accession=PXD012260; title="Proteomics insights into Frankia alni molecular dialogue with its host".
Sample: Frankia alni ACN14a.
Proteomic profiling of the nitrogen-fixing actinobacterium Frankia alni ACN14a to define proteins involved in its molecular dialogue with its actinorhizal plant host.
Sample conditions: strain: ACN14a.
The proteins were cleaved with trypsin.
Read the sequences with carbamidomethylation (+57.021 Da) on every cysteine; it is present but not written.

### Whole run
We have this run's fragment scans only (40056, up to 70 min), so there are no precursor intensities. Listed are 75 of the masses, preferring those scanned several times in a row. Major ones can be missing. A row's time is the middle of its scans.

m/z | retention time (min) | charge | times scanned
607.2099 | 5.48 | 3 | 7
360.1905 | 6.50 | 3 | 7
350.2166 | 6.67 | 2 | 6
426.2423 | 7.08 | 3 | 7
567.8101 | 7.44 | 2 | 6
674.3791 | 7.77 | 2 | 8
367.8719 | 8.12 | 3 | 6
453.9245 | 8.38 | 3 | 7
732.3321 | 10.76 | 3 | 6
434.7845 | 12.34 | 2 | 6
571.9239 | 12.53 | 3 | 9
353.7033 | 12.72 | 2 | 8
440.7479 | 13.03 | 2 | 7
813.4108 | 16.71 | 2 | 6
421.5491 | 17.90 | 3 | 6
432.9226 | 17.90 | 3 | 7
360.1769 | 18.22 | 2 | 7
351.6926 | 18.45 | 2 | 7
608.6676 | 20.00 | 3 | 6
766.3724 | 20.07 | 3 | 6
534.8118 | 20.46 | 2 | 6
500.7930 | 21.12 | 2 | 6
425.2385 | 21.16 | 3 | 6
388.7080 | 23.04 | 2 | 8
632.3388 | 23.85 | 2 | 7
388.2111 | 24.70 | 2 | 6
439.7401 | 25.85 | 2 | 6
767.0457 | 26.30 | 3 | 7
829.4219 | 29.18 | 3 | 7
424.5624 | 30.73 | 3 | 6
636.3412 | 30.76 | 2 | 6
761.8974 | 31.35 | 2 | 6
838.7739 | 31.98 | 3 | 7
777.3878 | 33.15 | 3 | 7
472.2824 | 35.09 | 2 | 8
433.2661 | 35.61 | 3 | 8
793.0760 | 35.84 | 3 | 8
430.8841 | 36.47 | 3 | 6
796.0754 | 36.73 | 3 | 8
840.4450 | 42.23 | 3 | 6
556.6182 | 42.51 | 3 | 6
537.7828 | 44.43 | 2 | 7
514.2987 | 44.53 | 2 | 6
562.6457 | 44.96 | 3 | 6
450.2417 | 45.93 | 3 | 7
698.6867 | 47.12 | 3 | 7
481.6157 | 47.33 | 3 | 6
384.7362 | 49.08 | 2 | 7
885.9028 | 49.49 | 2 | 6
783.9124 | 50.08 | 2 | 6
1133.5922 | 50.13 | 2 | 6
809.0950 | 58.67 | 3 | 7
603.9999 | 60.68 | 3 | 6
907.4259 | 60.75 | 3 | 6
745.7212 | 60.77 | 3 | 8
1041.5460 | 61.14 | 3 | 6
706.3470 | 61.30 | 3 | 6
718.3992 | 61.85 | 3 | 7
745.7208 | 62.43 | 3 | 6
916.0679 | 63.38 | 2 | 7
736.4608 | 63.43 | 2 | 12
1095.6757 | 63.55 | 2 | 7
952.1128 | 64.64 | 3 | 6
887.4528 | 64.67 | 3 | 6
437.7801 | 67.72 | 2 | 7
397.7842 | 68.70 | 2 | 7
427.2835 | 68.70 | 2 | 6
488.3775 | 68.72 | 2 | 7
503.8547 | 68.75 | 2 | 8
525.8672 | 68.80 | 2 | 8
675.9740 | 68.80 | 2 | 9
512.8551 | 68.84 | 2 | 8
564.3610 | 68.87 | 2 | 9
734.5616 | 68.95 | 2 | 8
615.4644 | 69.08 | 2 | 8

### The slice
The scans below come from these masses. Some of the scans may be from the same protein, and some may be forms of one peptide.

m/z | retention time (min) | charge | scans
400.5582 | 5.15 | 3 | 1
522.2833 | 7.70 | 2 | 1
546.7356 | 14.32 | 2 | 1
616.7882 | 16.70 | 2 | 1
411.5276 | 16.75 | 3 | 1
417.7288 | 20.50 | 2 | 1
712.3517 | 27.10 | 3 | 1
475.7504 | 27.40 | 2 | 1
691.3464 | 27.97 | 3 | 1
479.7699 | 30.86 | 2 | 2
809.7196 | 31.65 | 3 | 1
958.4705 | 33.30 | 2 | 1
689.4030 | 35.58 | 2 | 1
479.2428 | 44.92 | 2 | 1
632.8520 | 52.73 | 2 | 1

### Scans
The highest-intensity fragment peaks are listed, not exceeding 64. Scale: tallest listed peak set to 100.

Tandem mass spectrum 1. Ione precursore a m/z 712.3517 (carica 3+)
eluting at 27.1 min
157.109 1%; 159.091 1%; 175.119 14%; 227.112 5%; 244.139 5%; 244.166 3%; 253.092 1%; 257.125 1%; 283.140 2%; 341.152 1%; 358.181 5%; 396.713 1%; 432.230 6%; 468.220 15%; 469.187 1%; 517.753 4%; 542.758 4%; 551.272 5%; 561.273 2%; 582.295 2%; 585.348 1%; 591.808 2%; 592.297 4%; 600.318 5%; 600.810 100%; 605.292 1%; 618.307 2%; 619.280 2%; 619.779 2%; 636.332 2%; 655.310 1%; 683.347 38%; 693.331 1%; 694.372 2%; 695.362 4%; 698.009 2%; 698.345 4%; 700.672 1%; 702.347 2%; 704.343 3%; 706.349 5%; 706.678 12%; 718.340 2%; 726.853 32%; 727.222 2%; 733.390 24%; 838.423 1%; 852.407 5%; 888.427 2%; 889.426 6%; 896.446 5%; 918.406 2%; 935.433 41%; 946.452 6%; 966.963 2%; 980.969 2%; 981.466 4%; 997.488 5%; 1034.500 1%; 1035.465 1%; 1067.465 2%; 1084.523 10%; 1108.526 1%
Peptide call: SRNPLDHDVPTGREEAWR
Probability: 0.90
Other contenders: none close
Ion assignments:
| m/z | ion |
|---|---|
| 175.119 | y1 +R |
| 432.230 | y3 +AW |
| 561.273 | y4 +E |
| 551.272 | y9++ |
| 600.810 | y10++ +V |
| 726.853 | y12++ +HD |
| 889.426 | y15++ +PLD |
| 946.452 | y16++ +N |
| 244.139 | b2 +SR |
| 358.181 | b3 +N |
| 683.347 | b6 +PLD |
| 935.433 | b8 +HD |
| 468.220 | b8++ |
| 1034.500 | b9 +V |
| 517.753 | b9++ |
| 852.407 | b15++ |
| 980.969 | b17++ +AW |
| 157.109 | y1-H2O |
| 1084.523 | y9-NH3 |
| 542.758 | y9-NH3++ |
| 591.808 | y10-H2O++ |
| 592.297 | y10-NH3++ |
| 718.340 | y12-NH3++ |
| 227.112 | b2-NH3 |
| 341.152 | b3-NH3 |
| 918.406 | b8-NH3 |
| 706.349 | prec-H2O+++ |
| 706.678 | prec-NH3+++ |
| 253.092 | int DH |
| 159.091 | immonium W |

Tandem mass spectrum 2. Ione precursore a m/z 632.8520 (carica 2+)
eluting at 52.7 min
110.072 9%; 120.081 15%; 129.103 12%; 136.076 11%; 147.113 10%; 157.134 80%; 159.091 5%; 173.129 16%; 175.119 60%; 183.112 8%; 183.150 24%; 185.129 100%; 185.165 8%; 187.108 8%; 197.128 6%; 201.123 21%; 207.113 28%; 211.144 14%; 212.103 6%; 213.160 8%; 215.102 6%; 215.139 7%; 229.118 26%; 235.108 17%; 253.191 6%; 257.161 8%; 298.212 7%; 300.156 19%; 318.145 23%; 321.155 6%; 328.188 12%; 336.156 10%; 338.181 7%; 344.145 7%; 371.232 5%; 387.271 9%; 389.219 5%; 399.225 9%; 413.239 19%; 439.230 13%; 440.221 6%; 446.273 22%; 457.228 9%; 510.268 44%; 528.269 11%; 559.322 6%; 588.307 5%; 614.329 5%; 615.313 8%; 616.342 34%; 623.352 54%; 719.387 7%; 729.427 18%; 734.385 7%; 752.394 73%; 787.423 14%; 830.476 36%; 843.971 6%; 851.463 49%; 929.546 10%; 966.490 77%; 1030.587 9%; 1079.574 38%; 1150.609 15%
Peptide call: SFTVTLGGDLVR
Probability: 0.90
Other contenders: none close
Ion assignments:
| m/z | ion |
|---|---|
| 175.119 | y1 +R |
| 387.271 | y3 +LV |
| 559.322 | y5 +GD |
| 616.342 | y6 +G |
| 729.427 | y7 +L |
| 830.476 | y8 +T |
| 929.546 | y9 +V |
| 1030.587 | y10 +T |
| 235.108 | b2 +SF |
| 336.156 | b3 +T |
| 257.161 | y2-NH3 |
| 318.145 | b3-H2O |
| 207.113 | a2 |
| 328.188 | int DLV |
| 371.232 | int VTLG |
| 120.081 | immonium F |
Probable second peptide in the scan: LALDVEIATYR [z=2] - b2 185.129, b3 298.212, y2 338.181, b4 413.239, y3 439.230, y4 510.268, y5 623.352, y6 752.394, y7 851.463, y8 966.490, y9 1079.574, y10 1150.609

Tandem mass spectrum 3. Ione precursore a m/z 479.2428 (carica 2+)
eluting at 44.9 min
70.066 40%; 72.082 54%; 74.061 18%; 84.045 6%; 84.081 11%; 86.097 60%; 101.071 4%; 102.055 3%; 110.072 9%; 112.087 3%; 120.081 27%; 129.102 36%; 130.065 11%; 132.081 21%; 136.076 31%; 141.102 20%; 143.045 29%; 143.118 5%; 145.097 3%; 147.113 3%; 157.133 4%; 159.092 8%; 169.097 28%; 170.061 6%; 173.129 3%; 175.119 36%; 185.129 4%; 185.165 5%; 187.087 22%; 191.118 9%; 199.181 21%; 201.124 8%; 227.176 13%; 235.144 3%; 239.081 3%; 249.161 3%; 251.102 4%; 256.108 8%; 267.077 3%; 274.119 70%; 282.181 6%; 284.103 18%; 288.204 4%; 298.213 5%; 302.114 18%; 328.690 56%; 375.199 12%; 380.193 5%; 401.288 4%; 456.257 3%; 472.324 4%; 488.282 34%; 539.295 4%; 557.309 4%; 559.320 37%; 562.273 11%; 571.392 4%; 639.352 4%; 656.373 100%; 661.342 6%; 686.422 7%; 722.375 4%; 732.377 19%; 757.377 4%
Peptide call: DWPALAER
Probability: 0.99
Other contenders: none close
Ion assignments:
| m/z | ion |
|---|---|
| 175.119 | y1 +R |
| 375.199 | y3 +AE |
| 488.282 | y4 +L |
| 559.320 | y5 +A |
| 656.373 | y6 +P |
| 328.690 | y6++ |
| 302.114 | b2 +DW |
| 639.352 | y6-NH3 |
| 284.103 | b2-H2O |
| 274.119 | a2 |
| 141.102 | int PA-CO |
| 157.133 | int AL-CO |
| 169.097 | int PA |
| 185.129 | int AL |
| 282.181 | int PAL |
| 70.066 | immonium P |
| 84.045 | immonium E-H2O |
| 86.097 | immonium L/I |
| 102.055 | immonium E |
| 112.087 | immonium R-NH3 |
| 159.092 | immonium W |

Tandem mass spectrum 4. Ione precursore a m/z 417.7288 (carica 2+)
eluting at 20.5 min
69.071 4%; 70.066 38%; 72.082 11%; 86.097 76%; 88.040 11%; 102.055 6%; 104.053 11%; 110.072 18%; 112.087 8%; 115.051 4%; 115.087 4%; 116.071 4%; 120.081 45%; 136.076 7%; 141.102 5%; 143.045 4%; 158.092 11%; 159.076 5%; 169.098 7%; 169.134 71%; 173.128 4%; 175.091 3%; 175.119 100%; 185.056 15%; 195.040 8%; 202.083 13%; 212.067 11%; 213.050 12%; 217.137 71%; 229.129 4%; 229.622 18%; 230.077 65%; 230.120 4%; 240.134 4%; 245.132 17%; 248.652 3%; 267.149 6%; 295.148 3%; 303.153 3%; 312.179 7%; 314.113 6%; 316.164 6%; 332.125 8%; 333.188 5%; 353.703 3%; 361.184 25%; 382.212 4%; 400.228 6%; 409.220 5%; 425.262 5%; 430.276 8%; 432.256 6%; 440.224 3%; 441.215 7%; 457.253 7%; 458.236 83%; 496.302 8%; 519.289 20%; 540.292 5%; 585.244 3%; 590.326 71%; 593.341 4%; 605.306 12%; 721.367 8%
Peptide call: IMASVSAR
Probability: 0.99
Other contenders: none close
Ion assignments:
| m/z | ion |
|---|---|
| 175.119 | y1 +R |
| 333.188 | y3 +SA |
| 432.256 | y4 +V |
| 519.289 | y5 +S |
| 590.326 | y6 +A |
| 721.367 | y7 +M |
| 361.184 | y7++ |
| 245.132 | b2 +IM |
| 158.092 | y1-NH3 |
| 229.129 | y2-NH3 |
| 217.137 | a2 |
| 409.220 | prec-NH3++ |
| 159.076 | int AS |
| 72.082 | immonium V |
| 86.097 | immonium L/I |
| 104.053 | immonium M |
| 112.087 | immonium R-NH3 |

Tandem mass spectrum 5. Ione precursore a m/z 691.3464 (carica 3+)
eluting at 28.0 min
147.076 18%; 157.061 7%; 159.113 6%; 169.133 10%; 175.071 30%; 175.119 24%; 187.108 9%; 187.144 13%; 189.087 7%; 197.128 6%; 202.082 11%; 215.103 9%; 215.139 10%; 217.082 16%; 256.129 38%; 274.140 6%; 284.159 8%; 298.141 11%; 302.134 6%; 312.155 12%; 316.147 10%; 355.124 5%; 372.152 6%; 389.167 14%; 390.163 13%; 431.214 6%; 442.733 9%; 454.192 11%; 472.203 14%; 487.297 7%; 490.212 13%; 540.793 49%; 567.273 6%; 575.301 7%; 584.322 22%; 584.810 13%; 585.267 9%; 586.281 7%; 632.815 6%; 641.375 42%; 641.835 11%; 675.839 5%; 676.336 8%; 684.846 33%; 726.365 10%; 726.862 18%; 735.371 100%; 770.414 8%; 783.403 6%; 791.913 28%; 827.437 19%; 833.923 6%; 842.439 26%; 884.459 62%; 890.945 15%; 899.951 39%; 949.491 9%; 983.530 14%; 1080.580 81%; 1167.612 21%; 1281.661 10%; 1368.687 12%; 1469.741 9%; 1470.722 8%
Peptide call: SSVDTITSNSPVGGEGPPSKR
Probability: 0.99
Other contenders: none close
Ion assignments:
| m/z | ion |
|---|---|
| 175.119 | y1 +R |
| 487.297 | y4 +PSK |
| 641.375 | y6 +GP |
| 770.414 | y7 +E |
| 827.437 | y8 +G |
| 884.459 | y9 +G |
| 442.733 | y9++ |
| 983.530 | y10 +V |
| 1080.580 | y11 +P |
| 540.793 | y11++ |
| 1167.612 | y12 +S |
| 1281.661 | y13 +N |
| 1368.687 | y14 +S |
| 684.846 | y14++ |
| 1469.741 | y15 +T |
| 735.371 | y15++ |
| 791.913 | y16++ +I |
| 842.439 | y17++ +T |
| 899.951 | y18++ +D |
| 949.491 | y19++ +V |
| 175.071 | b2 +SS |
| 274.140 | b3 +V |
| 389.167 | b4 +D |
| 490.212 | b5 +T |
| 575.301 | y12-H2O++ |
| 632.815 | y13-NH3++ |
| 675.839 | y14-H2O++ |
| 676.336 | y14-NH3++ |
| 726.365 | y15-H2O++ |
| 726.862 | y15-NH3++ |
| 783.403 | y16-NH3++ |
| 833.923 | y17-NH3++ |
| 890.945 | y18-H2O++ |
| 157.061 | b2-H2O |
| 256.129 | b3-H2O |
| 472.203 | b5-H2O |
| 147.076 | a2 |
| 159.113 | int SV-CO |
| 169.133 | int PV-CO |
| 187.108 | int SV |
| 187.144 | int TI-CO |
| 189.087 | int TS |
| 197.128 | int PV |
| 202.082 | int SN |
| 215.103 | int VD |
| 215.139 | int TI |
| 217.082 | int DT |
| 284.159 | int SPV |
| 302.134 | int SVD |
| 390.163 | int TSNS |
| 431.214 | int DTIT |

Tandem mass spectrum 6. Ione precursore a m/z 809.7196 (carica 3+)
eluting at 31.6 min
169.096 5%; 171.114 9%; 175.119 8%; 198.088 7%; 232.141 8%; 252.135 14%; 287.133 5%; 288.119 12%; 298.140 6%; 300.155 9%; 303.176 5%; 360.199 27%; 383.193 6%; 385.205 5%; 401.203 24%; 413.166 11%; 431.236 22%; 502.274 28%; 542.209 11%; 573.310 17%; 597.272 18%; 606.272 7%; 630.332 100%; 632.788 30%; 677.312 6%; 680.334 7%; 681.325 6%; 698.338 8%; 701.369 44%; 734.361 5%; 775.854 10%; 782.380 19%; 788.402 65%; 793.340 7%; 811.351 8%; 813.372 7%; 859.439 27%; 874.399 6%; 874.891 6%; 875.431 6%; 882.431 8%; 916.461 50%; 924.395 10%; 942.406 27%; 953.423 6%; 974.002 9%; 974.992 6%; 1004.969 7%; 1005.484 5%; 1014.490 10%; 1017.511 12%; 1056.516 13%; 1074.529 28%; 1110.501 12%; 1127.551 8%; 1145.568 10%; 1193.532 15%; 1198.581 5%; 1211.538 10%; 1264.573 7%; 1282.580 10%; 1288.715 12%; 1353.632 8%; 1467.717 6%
Peptide call: LGETPAEDEPATAAGTGASAGAAAGAGR
Probability: 0.99
Other contenders: none close
Ion assignments:
| m/z | ion |
|---|---|
| 175.119 | y1 +R |
| 232.141 | y2 +G |
| 303.176 | y3 +A |
| 360.199 | y4 +G |
| 431.236 | y5 +A |
| 502.274 | y6 +A |
| 573.310 | y7 +A |
| 630.332 | y8 +G |
| 701.369 | y9 +A |
| 788.402 | y10 +S |
| 859.439 | y11 +A |
| 916.461 | y12 +G |
| 1017.511 | y13 +T |
| 1074.529 | y14 +G |
| 1145.568 | y15 +A |
| 171.114 | b2 +LG |
| 300.155 | b3 +E |
| 401.203 | b4 +T |
| 698.338 | b7 +PAE |
| 942.406 | b9 +DE |
| 1110.501 | b11 +PA |
| 1211.538 | b12 +T |
| 1282.580 | b13 +A |
| 1056.516 | y14-H2O |
| 1127.551 | y15-H2O |
| 1004.969 | y24-H2O++ |
| 383.193 | b4-H2O |
| 924.395 | b9-H2O |
| 1193.532 | b12-H2O |
| 1264.573 | b13-H2O |
| 169.096 | int PA |
| 287.133 | int AGTG |
| 288.119 | int GET |
| 298.140 | int PAE |
| 413.166 | int PAED |
| 542.209 | int PAEDE |

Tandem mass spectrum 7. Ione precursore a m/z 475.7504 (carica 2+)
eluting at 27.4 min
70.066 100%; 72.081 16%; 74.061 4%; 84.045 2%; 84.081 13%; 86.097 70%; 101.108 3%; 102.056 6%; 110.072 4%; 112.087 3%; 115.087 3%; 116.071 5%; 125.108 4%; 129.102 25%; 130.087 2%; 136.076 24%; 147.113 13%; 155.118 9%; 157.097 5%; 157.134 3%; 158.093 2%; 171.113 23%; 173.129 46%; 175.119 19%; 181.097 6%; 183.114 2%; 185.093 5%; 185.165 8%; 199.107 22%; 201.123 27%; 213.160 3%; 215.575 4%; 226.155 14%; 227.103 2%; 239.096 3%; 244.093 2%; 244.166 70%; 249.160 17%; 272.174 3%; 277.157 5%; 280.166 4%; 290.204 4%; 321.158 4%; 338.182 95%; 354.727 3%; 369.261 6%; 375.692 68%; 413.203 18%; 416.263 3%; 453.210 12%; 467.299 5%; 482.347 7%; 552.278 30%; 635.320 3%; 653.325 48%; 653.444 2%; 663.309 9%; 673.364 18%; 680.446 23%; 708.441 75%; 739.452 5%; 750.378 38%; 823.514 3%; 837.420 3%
Peptide call: LSPTVDYR
Probability: 0.99
Other contenders: none close
Ion assignments:
| m/z | ion |
|---|---|
| 175.119 | y1 +R |
| 338.182 | y2 +Y |
| 453.210 | y3 +D |
| 552.278 | y4 +V |
| 653.325 | y5 +T |
| 750.378 | y6 +P |
| 375.692 | y6++ |
| 201.123 | b2 +LS |
| 158.093 | y1-NH3 |
| 321.158 | y2-NH3 |
| 635.320 | y5-H2O |
| 183.114 | b2-H2O |
| 280.166 | b3-H2O |
| 173.129 | a2 |
| 157.097 | int SP-CO |
| 171.113 | int PT-CO |
| 181.097 | int PT-H2O |
| 185.093 | int SP |
| 199.107 | int PT |
| 413.203 | int PTVD |
| 70.066 | immonium P |
| 72.081 | immonium V |
| 74.061 | immonium T |
| 86.097 | immonium L/I |
| 112.087 | immonium R-NH3 |
| 136.076 | immonium Y |

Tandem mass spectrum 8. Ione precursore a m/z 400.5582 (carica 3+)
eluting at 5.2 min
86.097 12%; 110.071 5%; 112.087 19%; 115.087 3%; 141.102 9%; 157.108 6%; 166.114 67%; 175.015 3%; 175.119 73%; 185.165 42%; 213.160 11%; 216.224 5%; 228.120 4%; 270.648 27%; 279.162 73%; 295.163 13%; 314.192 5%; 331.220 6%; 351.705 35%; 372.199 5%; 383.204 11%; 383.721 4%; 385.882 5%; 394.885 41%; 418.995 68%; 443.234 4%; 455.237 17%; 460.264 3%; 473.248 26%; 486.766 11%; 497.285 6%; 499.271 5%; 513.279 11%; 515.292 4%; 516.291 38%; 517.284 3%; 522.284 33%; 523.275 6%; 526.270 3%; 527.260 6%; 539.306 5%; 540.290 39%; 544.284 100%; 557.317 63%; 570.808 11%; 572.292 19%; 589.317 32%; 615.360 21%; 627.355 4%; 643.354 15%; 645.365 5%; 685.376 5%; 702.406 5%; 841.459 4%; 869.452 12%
Peptide call: RATGSAVPERR
Probability: 0.99
Other contenders: none close
Ion assignments:
| m/z | ion |
|---|---|
| 175.119 | y1 +R |
| 331.220 | y2 +R |
| 166.114 | y2++ |
| 460.264 | y3 +E |
| 557.317 | y4 +P |
| 279.162 | y4++ |
| 486.766 | y9++ |
| 522.284 | y10++ +A |
| 473.248 | b5 |
| 544.284 | b6 +A |
| 643.354 | b7 +V |
| 869.452 | b9 +PE |
| 513.279 | b10++ +R |
| 157.108 | y1-H2O |
| 314.192 | y2-NH3 |
| 443.234 | y3-NH3 |
| 539.306 | y4-H2O |
| 540.290 | y4-NH3 |
| 270.648 | y4-NH3++ |
| 455.237 | b5-H2O |
| 228.120 | b5-H2O++ |
| 526.270 | b6-H2O |
| 527.260 | b6-NH3 |
| 516.291 | a6 |
| 615.360 | a7 |
| 841.459 | a9 |
| 394.885 | prec-NH3+++ |
| 383.204 | int PER |
| 112.087 | immonium R-NH3 |

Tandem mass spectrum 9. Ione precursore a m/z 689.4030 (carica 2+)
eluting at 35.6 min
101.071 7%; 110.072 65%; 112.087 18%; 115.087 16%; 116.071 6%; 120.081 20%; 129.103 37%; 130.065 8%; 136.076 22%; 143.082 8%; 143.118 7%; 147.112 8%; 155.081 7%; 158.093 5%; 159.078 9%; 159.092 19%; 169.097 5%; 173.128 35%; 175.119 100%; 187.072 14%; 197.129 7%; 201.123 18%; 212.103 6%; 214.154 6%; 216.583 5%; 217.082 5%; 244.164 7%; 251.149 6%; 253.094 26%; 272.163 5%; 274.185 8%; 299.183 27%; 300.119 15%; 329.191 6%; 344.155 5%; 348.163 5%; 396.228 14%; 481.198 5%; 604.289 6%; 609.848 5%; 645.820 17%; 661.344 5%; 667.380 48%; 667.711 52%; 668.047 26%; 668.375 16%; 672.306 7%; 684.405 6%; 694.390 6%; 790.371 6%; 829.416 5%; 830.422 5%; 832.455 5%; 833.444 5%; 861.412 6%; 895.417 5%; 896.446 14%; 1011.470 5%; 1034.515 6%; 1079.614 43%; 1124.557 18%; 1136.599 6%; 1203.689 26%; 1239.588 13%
Peptide call: AARPGGLAPILADR
Probability: 0.90
Other contenders: none close
Ion assignments:
| m/z | ion |
|---|---|
| 175.119 | y1 +R |
| 684.405 | y6 |
| 1079.614 | y11 |
| 143.082 | b2 +AA |
| 299.183 | b3 +R |
| 694.390 | b8 |
| 1203.689 | b13 |
| 158.093 | y1-NH3 |
| 344.155 | y3-NH3 |
| 667.380 | y6-NH3 |
| 609.848 | y12-NH3++ |
| 115.087 | a2 |
| 212.103 | int PGG |
| 396.228 | int PGGLA |
| 112.087 | immonium R-NH3 |

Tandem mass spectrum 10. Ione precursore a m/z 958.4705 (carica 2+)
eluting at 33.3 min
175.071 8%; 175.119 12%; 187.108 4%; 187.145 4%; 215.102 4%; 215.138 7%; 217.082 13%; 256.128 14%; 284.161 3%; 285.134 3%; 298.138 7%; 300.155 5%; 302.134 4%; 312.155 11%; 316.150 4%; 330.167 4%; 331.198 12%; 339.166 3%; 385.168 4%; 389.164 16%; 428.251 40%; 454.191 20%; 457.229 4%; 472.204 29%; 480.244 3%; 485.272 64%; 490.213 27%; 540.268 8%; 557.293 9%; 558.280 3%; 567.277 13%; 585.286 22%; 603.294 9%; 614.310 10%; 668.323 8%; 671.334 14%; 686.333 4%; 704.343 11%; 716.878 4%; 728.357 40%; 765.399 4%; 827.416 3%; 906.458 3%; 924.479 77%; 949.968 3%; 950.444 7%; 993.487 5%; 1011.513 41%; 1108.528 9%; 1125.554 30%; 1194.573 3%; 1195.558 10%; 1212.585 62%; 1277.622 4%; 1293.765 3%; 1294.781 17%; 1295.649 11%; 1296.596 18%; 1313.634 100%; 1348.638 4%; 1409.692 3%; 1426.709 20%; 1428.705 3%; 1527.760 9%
Against scan 5, the neutral mass is about 156.09 Da lighter. Recurring here: that scan's b2, b4 and b5. Shifted by that mass: scan 5's y4 to 331.198 (y3 here), y6 to 485.272 (y5 here), y7 to 614.310 (y6 here), y8 to 671.334 (y7 here), y9 to 728.357 (y8 here).
Peptide call: SSVDTITSNSPVGGEGPPSK
Probability: 0.99
Other contenders: none close
Ion assignments:
| m/z | ion |
|---|---|
| 331.198 | y3 +PSK |
| 428.251 | y4 +P |
| 485.272 | y5 +G |
| 614.310 | y6 +E |
| 671.334 | y7 +G |
| 728.357 | y8 +G |
| 827.416 | y9 +V |
| 924.479 | y10 +P |
| 1011.513 | y11 +S |
| 1125.554 | y12 +N |
| 1212.585 | y13 +S |
| 1313.634 | y14 +T |
| 1426.709 | y15 +I |
| 1527.760 | y16 +T |
| 175.071 | b2 +SS |
| 389.164 | b4 +VD |
| 490.213 | b5 +T |
| 603.294 | b6 +I |
| 704.343 | b7 +T |
| 906.458 | y10-H2O |
| 993.487 | y11-H2O |
| 1108.528 | y12-NH3 |
| 1194.573 | y13-H2O |
| 1195.558 | y13-NH3 |
| 1296.596 | y14-NH3 |
| 1409.692 | y15-NH3 |
| 256.128 | b3-H2O |
| 472.204 | b5-H2O |
| 585.286 | b6-H2O |
| 686.333 | b7-H2O |
| 187.108 | int SV |
| 187.145 | int TI-CO |
| 215.102 | int VD |
| 215.138 | int TI |
| 217.082 | int DT |
| 284.161 | int SPV |
| 298.138 | int VDT-H2O |
| 302.134 | int SVD |
| 312.155 | int DTI-H2O |
| 316.150 | int VDT |
| 330.167 | int DTI |
| 339.166 | int GPPS |

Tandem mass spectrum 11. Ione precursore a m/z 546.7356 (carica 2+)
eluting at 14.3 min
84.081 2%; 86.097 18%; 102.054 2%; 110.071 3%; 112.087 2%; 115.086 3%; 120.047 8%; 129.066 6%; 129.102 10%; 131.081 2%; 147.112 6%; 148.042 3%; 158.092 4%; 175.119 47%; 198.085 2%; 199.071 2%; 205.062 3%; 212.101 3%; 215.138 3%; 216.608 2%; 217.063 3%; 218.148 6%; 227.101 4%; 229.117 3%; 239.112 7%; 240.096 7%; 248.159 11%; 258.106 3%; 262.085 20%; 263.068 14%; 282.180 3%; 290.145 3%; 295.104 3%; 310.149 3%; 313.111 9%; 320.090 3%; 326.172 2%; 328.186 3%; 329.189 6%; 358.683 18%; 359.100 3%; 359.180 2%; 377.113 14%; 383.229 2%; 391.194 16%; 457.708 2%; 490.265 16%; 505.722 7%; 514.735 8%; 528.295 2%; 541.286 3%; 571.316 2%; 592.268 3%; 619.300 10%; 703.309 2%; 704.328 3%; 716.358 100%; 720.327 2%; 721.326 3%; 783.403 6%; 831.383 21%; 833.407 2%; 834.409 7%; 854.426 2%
Peptide call: GGM[Oxidation]DPEVTDR
Probability: 0.99
Other contenders: none close
Ion assignments:
| m/z | ion |
|---|---|
| 175.119 | y1 +R |
| 290.145 | y2 +D |
| 391.194 | y3 +T |
| 490.265 | y4 +V |
| 619.300 | y5 +E |
| 716.358 | y6 +P |
| 358.683 | y6++ |
| 831.383 | y7 +D |
| 262.085 | b3 +GGM[Oxidation] |
| 377.113 | b4 +D |
| 158.092 | y1-NH3 |
| 359.100 | b4-H2O |
| 514.735 | prec-CH4SO++ |
| 205.062 | int GM[Oxidation] |
| 227.101 | int PE |
| 229.117 | int EV |
| 263.068 | int M[Oxidation]D |
| 320.090 | int GM[Oxidation]D |
| 326.172 | int PEV |
| 102.054 | immonium E |
| 112.087 | immonium R-NH3 |

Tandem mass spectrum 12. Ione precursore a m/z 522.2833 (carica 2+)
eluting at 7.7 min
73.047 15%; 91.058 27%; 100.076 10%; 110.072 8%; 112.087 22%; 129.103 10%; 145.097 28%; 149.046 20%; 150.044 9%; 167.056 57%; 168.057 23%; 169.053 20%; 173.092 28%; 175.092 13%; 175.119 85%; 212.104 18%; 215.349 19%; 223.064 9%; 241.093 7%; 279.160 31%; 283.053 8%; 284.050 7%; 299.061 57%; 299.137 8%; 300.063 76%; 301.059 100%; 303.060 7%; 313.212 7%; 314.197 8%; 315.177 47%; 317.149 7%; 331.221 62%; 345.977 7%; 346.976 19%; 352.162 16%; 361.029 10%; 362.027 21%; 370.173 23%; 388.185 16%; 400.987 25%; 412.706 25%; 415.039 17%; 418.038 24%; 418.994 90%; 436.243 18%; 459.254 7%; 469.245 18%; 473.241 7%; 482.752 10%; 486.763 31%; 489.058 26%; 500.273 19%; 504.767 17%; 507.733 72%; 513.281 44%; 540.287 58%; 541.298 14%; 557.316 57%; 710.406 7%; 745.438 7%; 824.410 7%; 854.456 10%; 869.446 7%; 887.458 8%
Relative to scan 8, this peptide measures about 156.10 Da lighter. The peaks in common include that scan's y1, y2, y4 and y9++. Shifted by that mass: that scan's b5 to 317.149 (b4 here), b6 to 388.185 (b5 here).
Peptide call: ATGSAVPERR
Probability: 0.99
Other contenders: none close
Ion assignments:
| m/z | ion |
|---|---|
| 175.119 | y1 +R |
| 331.221 | y2 +R |
| 557.316 | y4 +PE |
| 436.243 | y8++ |
| 486.763 | y9++ +T |
| 173.092 | b2 +AT |
| 317.149 | b4 +GS |
| 388.185 | b5 +A |
| 869.446 | b9 |
| 313.212 | y2-H2O |
| 314.197 | y2-NH3 |
| 540.287 | y4-NH3 |
| 710.406 | y6-NH3 |
| 854.456 | y8-NH3 |
| 212.104 | b3-H2O |
| 299.137 | b4-H2O |
| 370.173 | b5-H2O |
| 469.245 | b6-H2O |
| 145.097 | a2 |
| 513.281 | prec-H2O++ |
| 112.087 | immonium R-NH3 |

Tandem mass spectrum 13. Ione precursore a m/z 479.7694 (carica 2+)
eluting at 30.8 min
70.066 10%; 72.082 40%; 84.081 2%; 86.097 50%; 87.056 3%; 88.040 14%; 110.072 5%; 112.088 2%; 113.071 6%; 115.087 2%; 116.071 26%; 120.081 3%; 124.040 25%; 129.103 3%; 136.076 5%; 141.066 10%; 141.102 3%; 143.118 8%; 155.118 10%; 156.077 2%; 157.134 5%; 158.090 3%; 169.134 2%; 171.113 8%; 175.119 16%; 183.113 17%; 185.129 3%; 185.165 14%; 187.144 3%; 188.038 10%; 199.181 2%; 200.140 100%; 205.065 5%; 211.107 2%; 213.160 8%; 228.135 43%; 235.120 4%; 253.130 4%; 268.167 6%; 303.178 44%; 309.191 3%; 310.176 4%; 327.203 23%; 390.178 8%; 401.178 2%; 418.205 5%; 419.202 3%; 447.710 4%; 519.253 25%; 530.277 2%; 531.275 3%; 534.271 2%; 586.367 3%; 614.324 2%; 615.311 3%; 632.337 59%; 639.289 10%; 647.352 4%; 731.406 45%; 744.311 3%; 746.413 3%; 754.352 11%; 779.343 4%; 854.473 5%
Peptide call: NLVLTDGAR
Probability: 0.99
Other contenders: none close
Ion assignments:
| m/z | ion |
|---|---|
| 175.119 | y1 +R |
| 303.178 | y3 +GA |
| 418.205 | y4 +D |
| 519.253 | y5 +T |
| 632.337 | y6 +L |
| 731.406 | y7 +V |
| 228.135 | b2 +NL |
| 327.203 | b3 +V |
| 158.090 | y1-NH3 |
| 401.178 | y4-NH3 |
| 614.324 | y6-H2O |
| 615.311 | y6-NH3 |
| 211.107 | b2-NH3 |
| 309.191 | b3-H2O |
| 310.176 | b3-NH3 |
| 87.056 | a1 |
| 200.140 | a2 |
| 185.165 | int LV-CO |
| 213.160 | int LV |
| 72.082 | immonium V |
| 86.097 | immonium L/I |
| 88.040 | immonium D |
| 112.088 | immonium R-NH3 |

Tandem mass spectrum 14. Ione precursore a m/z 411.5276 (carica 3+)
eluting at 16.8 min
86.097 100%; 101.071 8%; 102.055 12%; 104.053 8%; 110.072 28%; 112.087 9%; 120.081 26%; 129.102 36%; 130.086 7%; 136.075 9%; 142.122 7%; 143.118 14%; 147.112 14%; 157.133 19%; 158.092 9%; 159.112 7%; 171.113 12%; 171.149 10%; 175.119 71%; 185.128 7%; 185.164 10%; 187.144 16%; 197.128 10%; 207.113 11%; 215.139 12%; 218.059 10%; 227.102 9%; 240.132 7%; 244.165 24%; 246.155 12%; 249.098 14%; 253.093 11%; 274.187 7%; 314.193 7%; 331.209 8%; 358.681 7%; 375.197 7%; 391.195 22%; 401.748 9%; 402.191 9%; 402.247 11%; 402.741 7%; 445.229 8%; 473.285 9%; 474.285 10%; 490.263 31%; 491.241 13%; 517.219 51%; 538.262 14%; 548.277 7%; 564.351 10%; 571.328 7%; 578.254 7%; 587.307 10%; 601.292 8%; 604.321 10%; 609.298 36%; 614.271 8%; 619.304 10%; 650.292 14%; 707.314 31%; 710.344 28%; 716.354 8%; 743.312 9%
Compared with scan 11, the neutral mass is about 140.10 Da heavier. The peaks in common include scan 11's y1, y3, y4, y5, y6 and y6++. Shifted by that mass: scan 11's b3 to 402.191 (b4 here), b4 to 517.219 (b5 here).
Peptide call: RGGMDPEVTDR
Probability: 0.99
Other contenders: none close
Ion assignments:
| m/z | ion |
|---|---|
| 175.119 | y1 +R |
| 391.195 | y3 +TD |
| 490.263 | y4 +V |
| 619.304 | y5 +E |
| 716.354 | y6 +P |
| 358.681 | y6++ |
| 402.191 | b4 |
| 517.219 | b5 +D |
| 614.271 | b6 +P |
| 743.312 | b7 +E |
| 158.092 | y1-NH3 |
| 601.292 | y5-H2O |
| 102.055 | immonium E |
| 104.053 | immonium M |
| 112.087 | immonium R-NH3 |
Probable second peptide in the scan: ITAYAER [z=2] - b2 215.139, y3 375.197, y4 538.262, y5 609.298, y6 710.344

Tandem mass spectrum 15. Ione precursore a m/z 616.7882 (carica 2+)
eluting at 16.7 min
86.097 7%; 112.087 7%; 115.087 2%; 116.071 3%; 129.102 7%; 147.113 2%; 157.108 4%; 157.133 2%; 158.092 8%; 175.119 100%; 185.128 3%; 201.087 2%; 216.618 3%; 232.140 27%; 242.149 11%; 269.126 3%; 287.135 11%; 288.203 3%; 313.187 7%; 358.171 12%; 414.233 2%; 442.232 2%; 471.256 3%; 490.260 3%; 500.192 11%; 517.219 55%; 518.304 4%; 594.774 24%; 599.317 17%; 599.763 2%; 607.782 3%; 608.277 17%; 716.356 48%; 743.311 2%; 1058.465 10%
The same neutral mass as scan 14, at another charge and at about the same time. Shared peaks include that scan's b5, b7, y1, y4 and y6.
Peptide call: RGGMDPEVTDR
Probability: 0.90
Other contenders: none close
Ion assignments:
| m/z | ion |
|---|---|
| 175.119 | y1 +R |
| 490.260 | y4 +VTD |
| 716.356 | y6 +PE |
| 517.219 | b5 |
| 743.311 | b7 +PE |
| 1058.465 | b10 +VTD |
| 157.108 | y1-H2O |
| 158.092 | y1-NH3 |
| 500.192 | b5-NH3 |
| 607.782 | prec-H2O++ |
| 608.277 | prec-NH3++ |
| 112.087 | immonium R-NH3 |

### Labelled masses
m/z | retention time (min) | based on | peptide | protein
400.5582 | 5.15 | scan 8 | RATGSAVPERR | Polysaccharide chain length determinant N-terminal domain-containing protein (Q0RCF3)
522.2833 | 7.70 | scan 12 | ATGSAVPERR | Polysaccharide chain length determinant N-terminal domain-containing protein (Q0RCF3)
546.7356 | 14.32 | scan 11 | GGM[Oxidation]DPEVTDR | Polysaccharide chain length determinant N-terminal domain-containing protein (Q0RCF3)
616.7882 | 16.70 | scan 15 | RGGMDPEVTDR | Polysaccharide chain length determinant N-terminal domain-containing protein (Q0RCF3)
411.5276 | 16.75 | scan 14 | RGGMDPEVTDR | Polysaccharide chain length determinant N-terminal domain-containing protein (Q0RCF3)
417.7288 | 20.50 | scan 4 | IMASVSAR | SUF system FeS cluster assembly SufBD core domain-containing protein (Q0RH30)
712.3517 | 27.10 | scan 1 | SRNPLDHDVPTGREEAWR | SUF system FeS cluster assembly SufBD core domain-containing protein (Q0RH30)
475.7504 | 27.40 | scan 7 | LSPTVDYR | SUF system FeS cluster assembly SufBD core domain-containing protein (Q0RH30)
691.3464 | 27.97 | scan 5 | SSVDTITSNSPVGGEGPPSKR | Polysaccharide chain length determinant N-terminal domain-containing protein (Q0RCF3)
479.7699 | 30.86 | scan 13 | NLVLTDGAR | SUF system FeS cluster assembly SufBD core domain-containing protein (Q0RH30)
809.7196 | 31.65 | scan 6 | LGETPAEDEPATAAGTGASAGAAAGAGR | SUF system FeS cluster assembly SufBD core domain-containing protein (Q0RH30)
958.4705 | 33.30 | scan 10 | SSVDTITSNSPVGGEGPPSK | Polysaccharide chain length determinant N-terminal domain-containing protein (Q0RCF3)
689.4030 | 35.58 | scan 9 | AARPGGLAPILADR | Polysaccharide chain length determinant N-terminal domain-containing protein (Q0RCF3)
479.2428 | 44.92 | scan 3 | DWPALAER | Polysaccharide chain length determinant N-terminal domain-containing protein (Q0RCF3)
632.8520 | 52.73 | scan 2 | SFTVTLGGDLVR | SUF system FeS cluster assembly SufBD core domain-containing protein (Q0RH30)

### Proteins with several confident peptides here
- Scans 1, 2, 4, 6, 7 and 13: 6 peptides of SUF system FeS cluster assembly SufBD core domain-containing protein (FRAAL4562, Q0RH30). These scans cover residues 12-29, 197-216, 289-297 and 366-401 of its 404 residues.
- Scans 3, 5, 8, 9, 10, 11, 12, 14 and 15: 8 peptides of Polysaccharide chain length determinant N-terminal domain-containing protein (FRAAL6249, Q0RCF3). These scans cover residues 393-406, 455-462 and 476-517 of its 523 residues.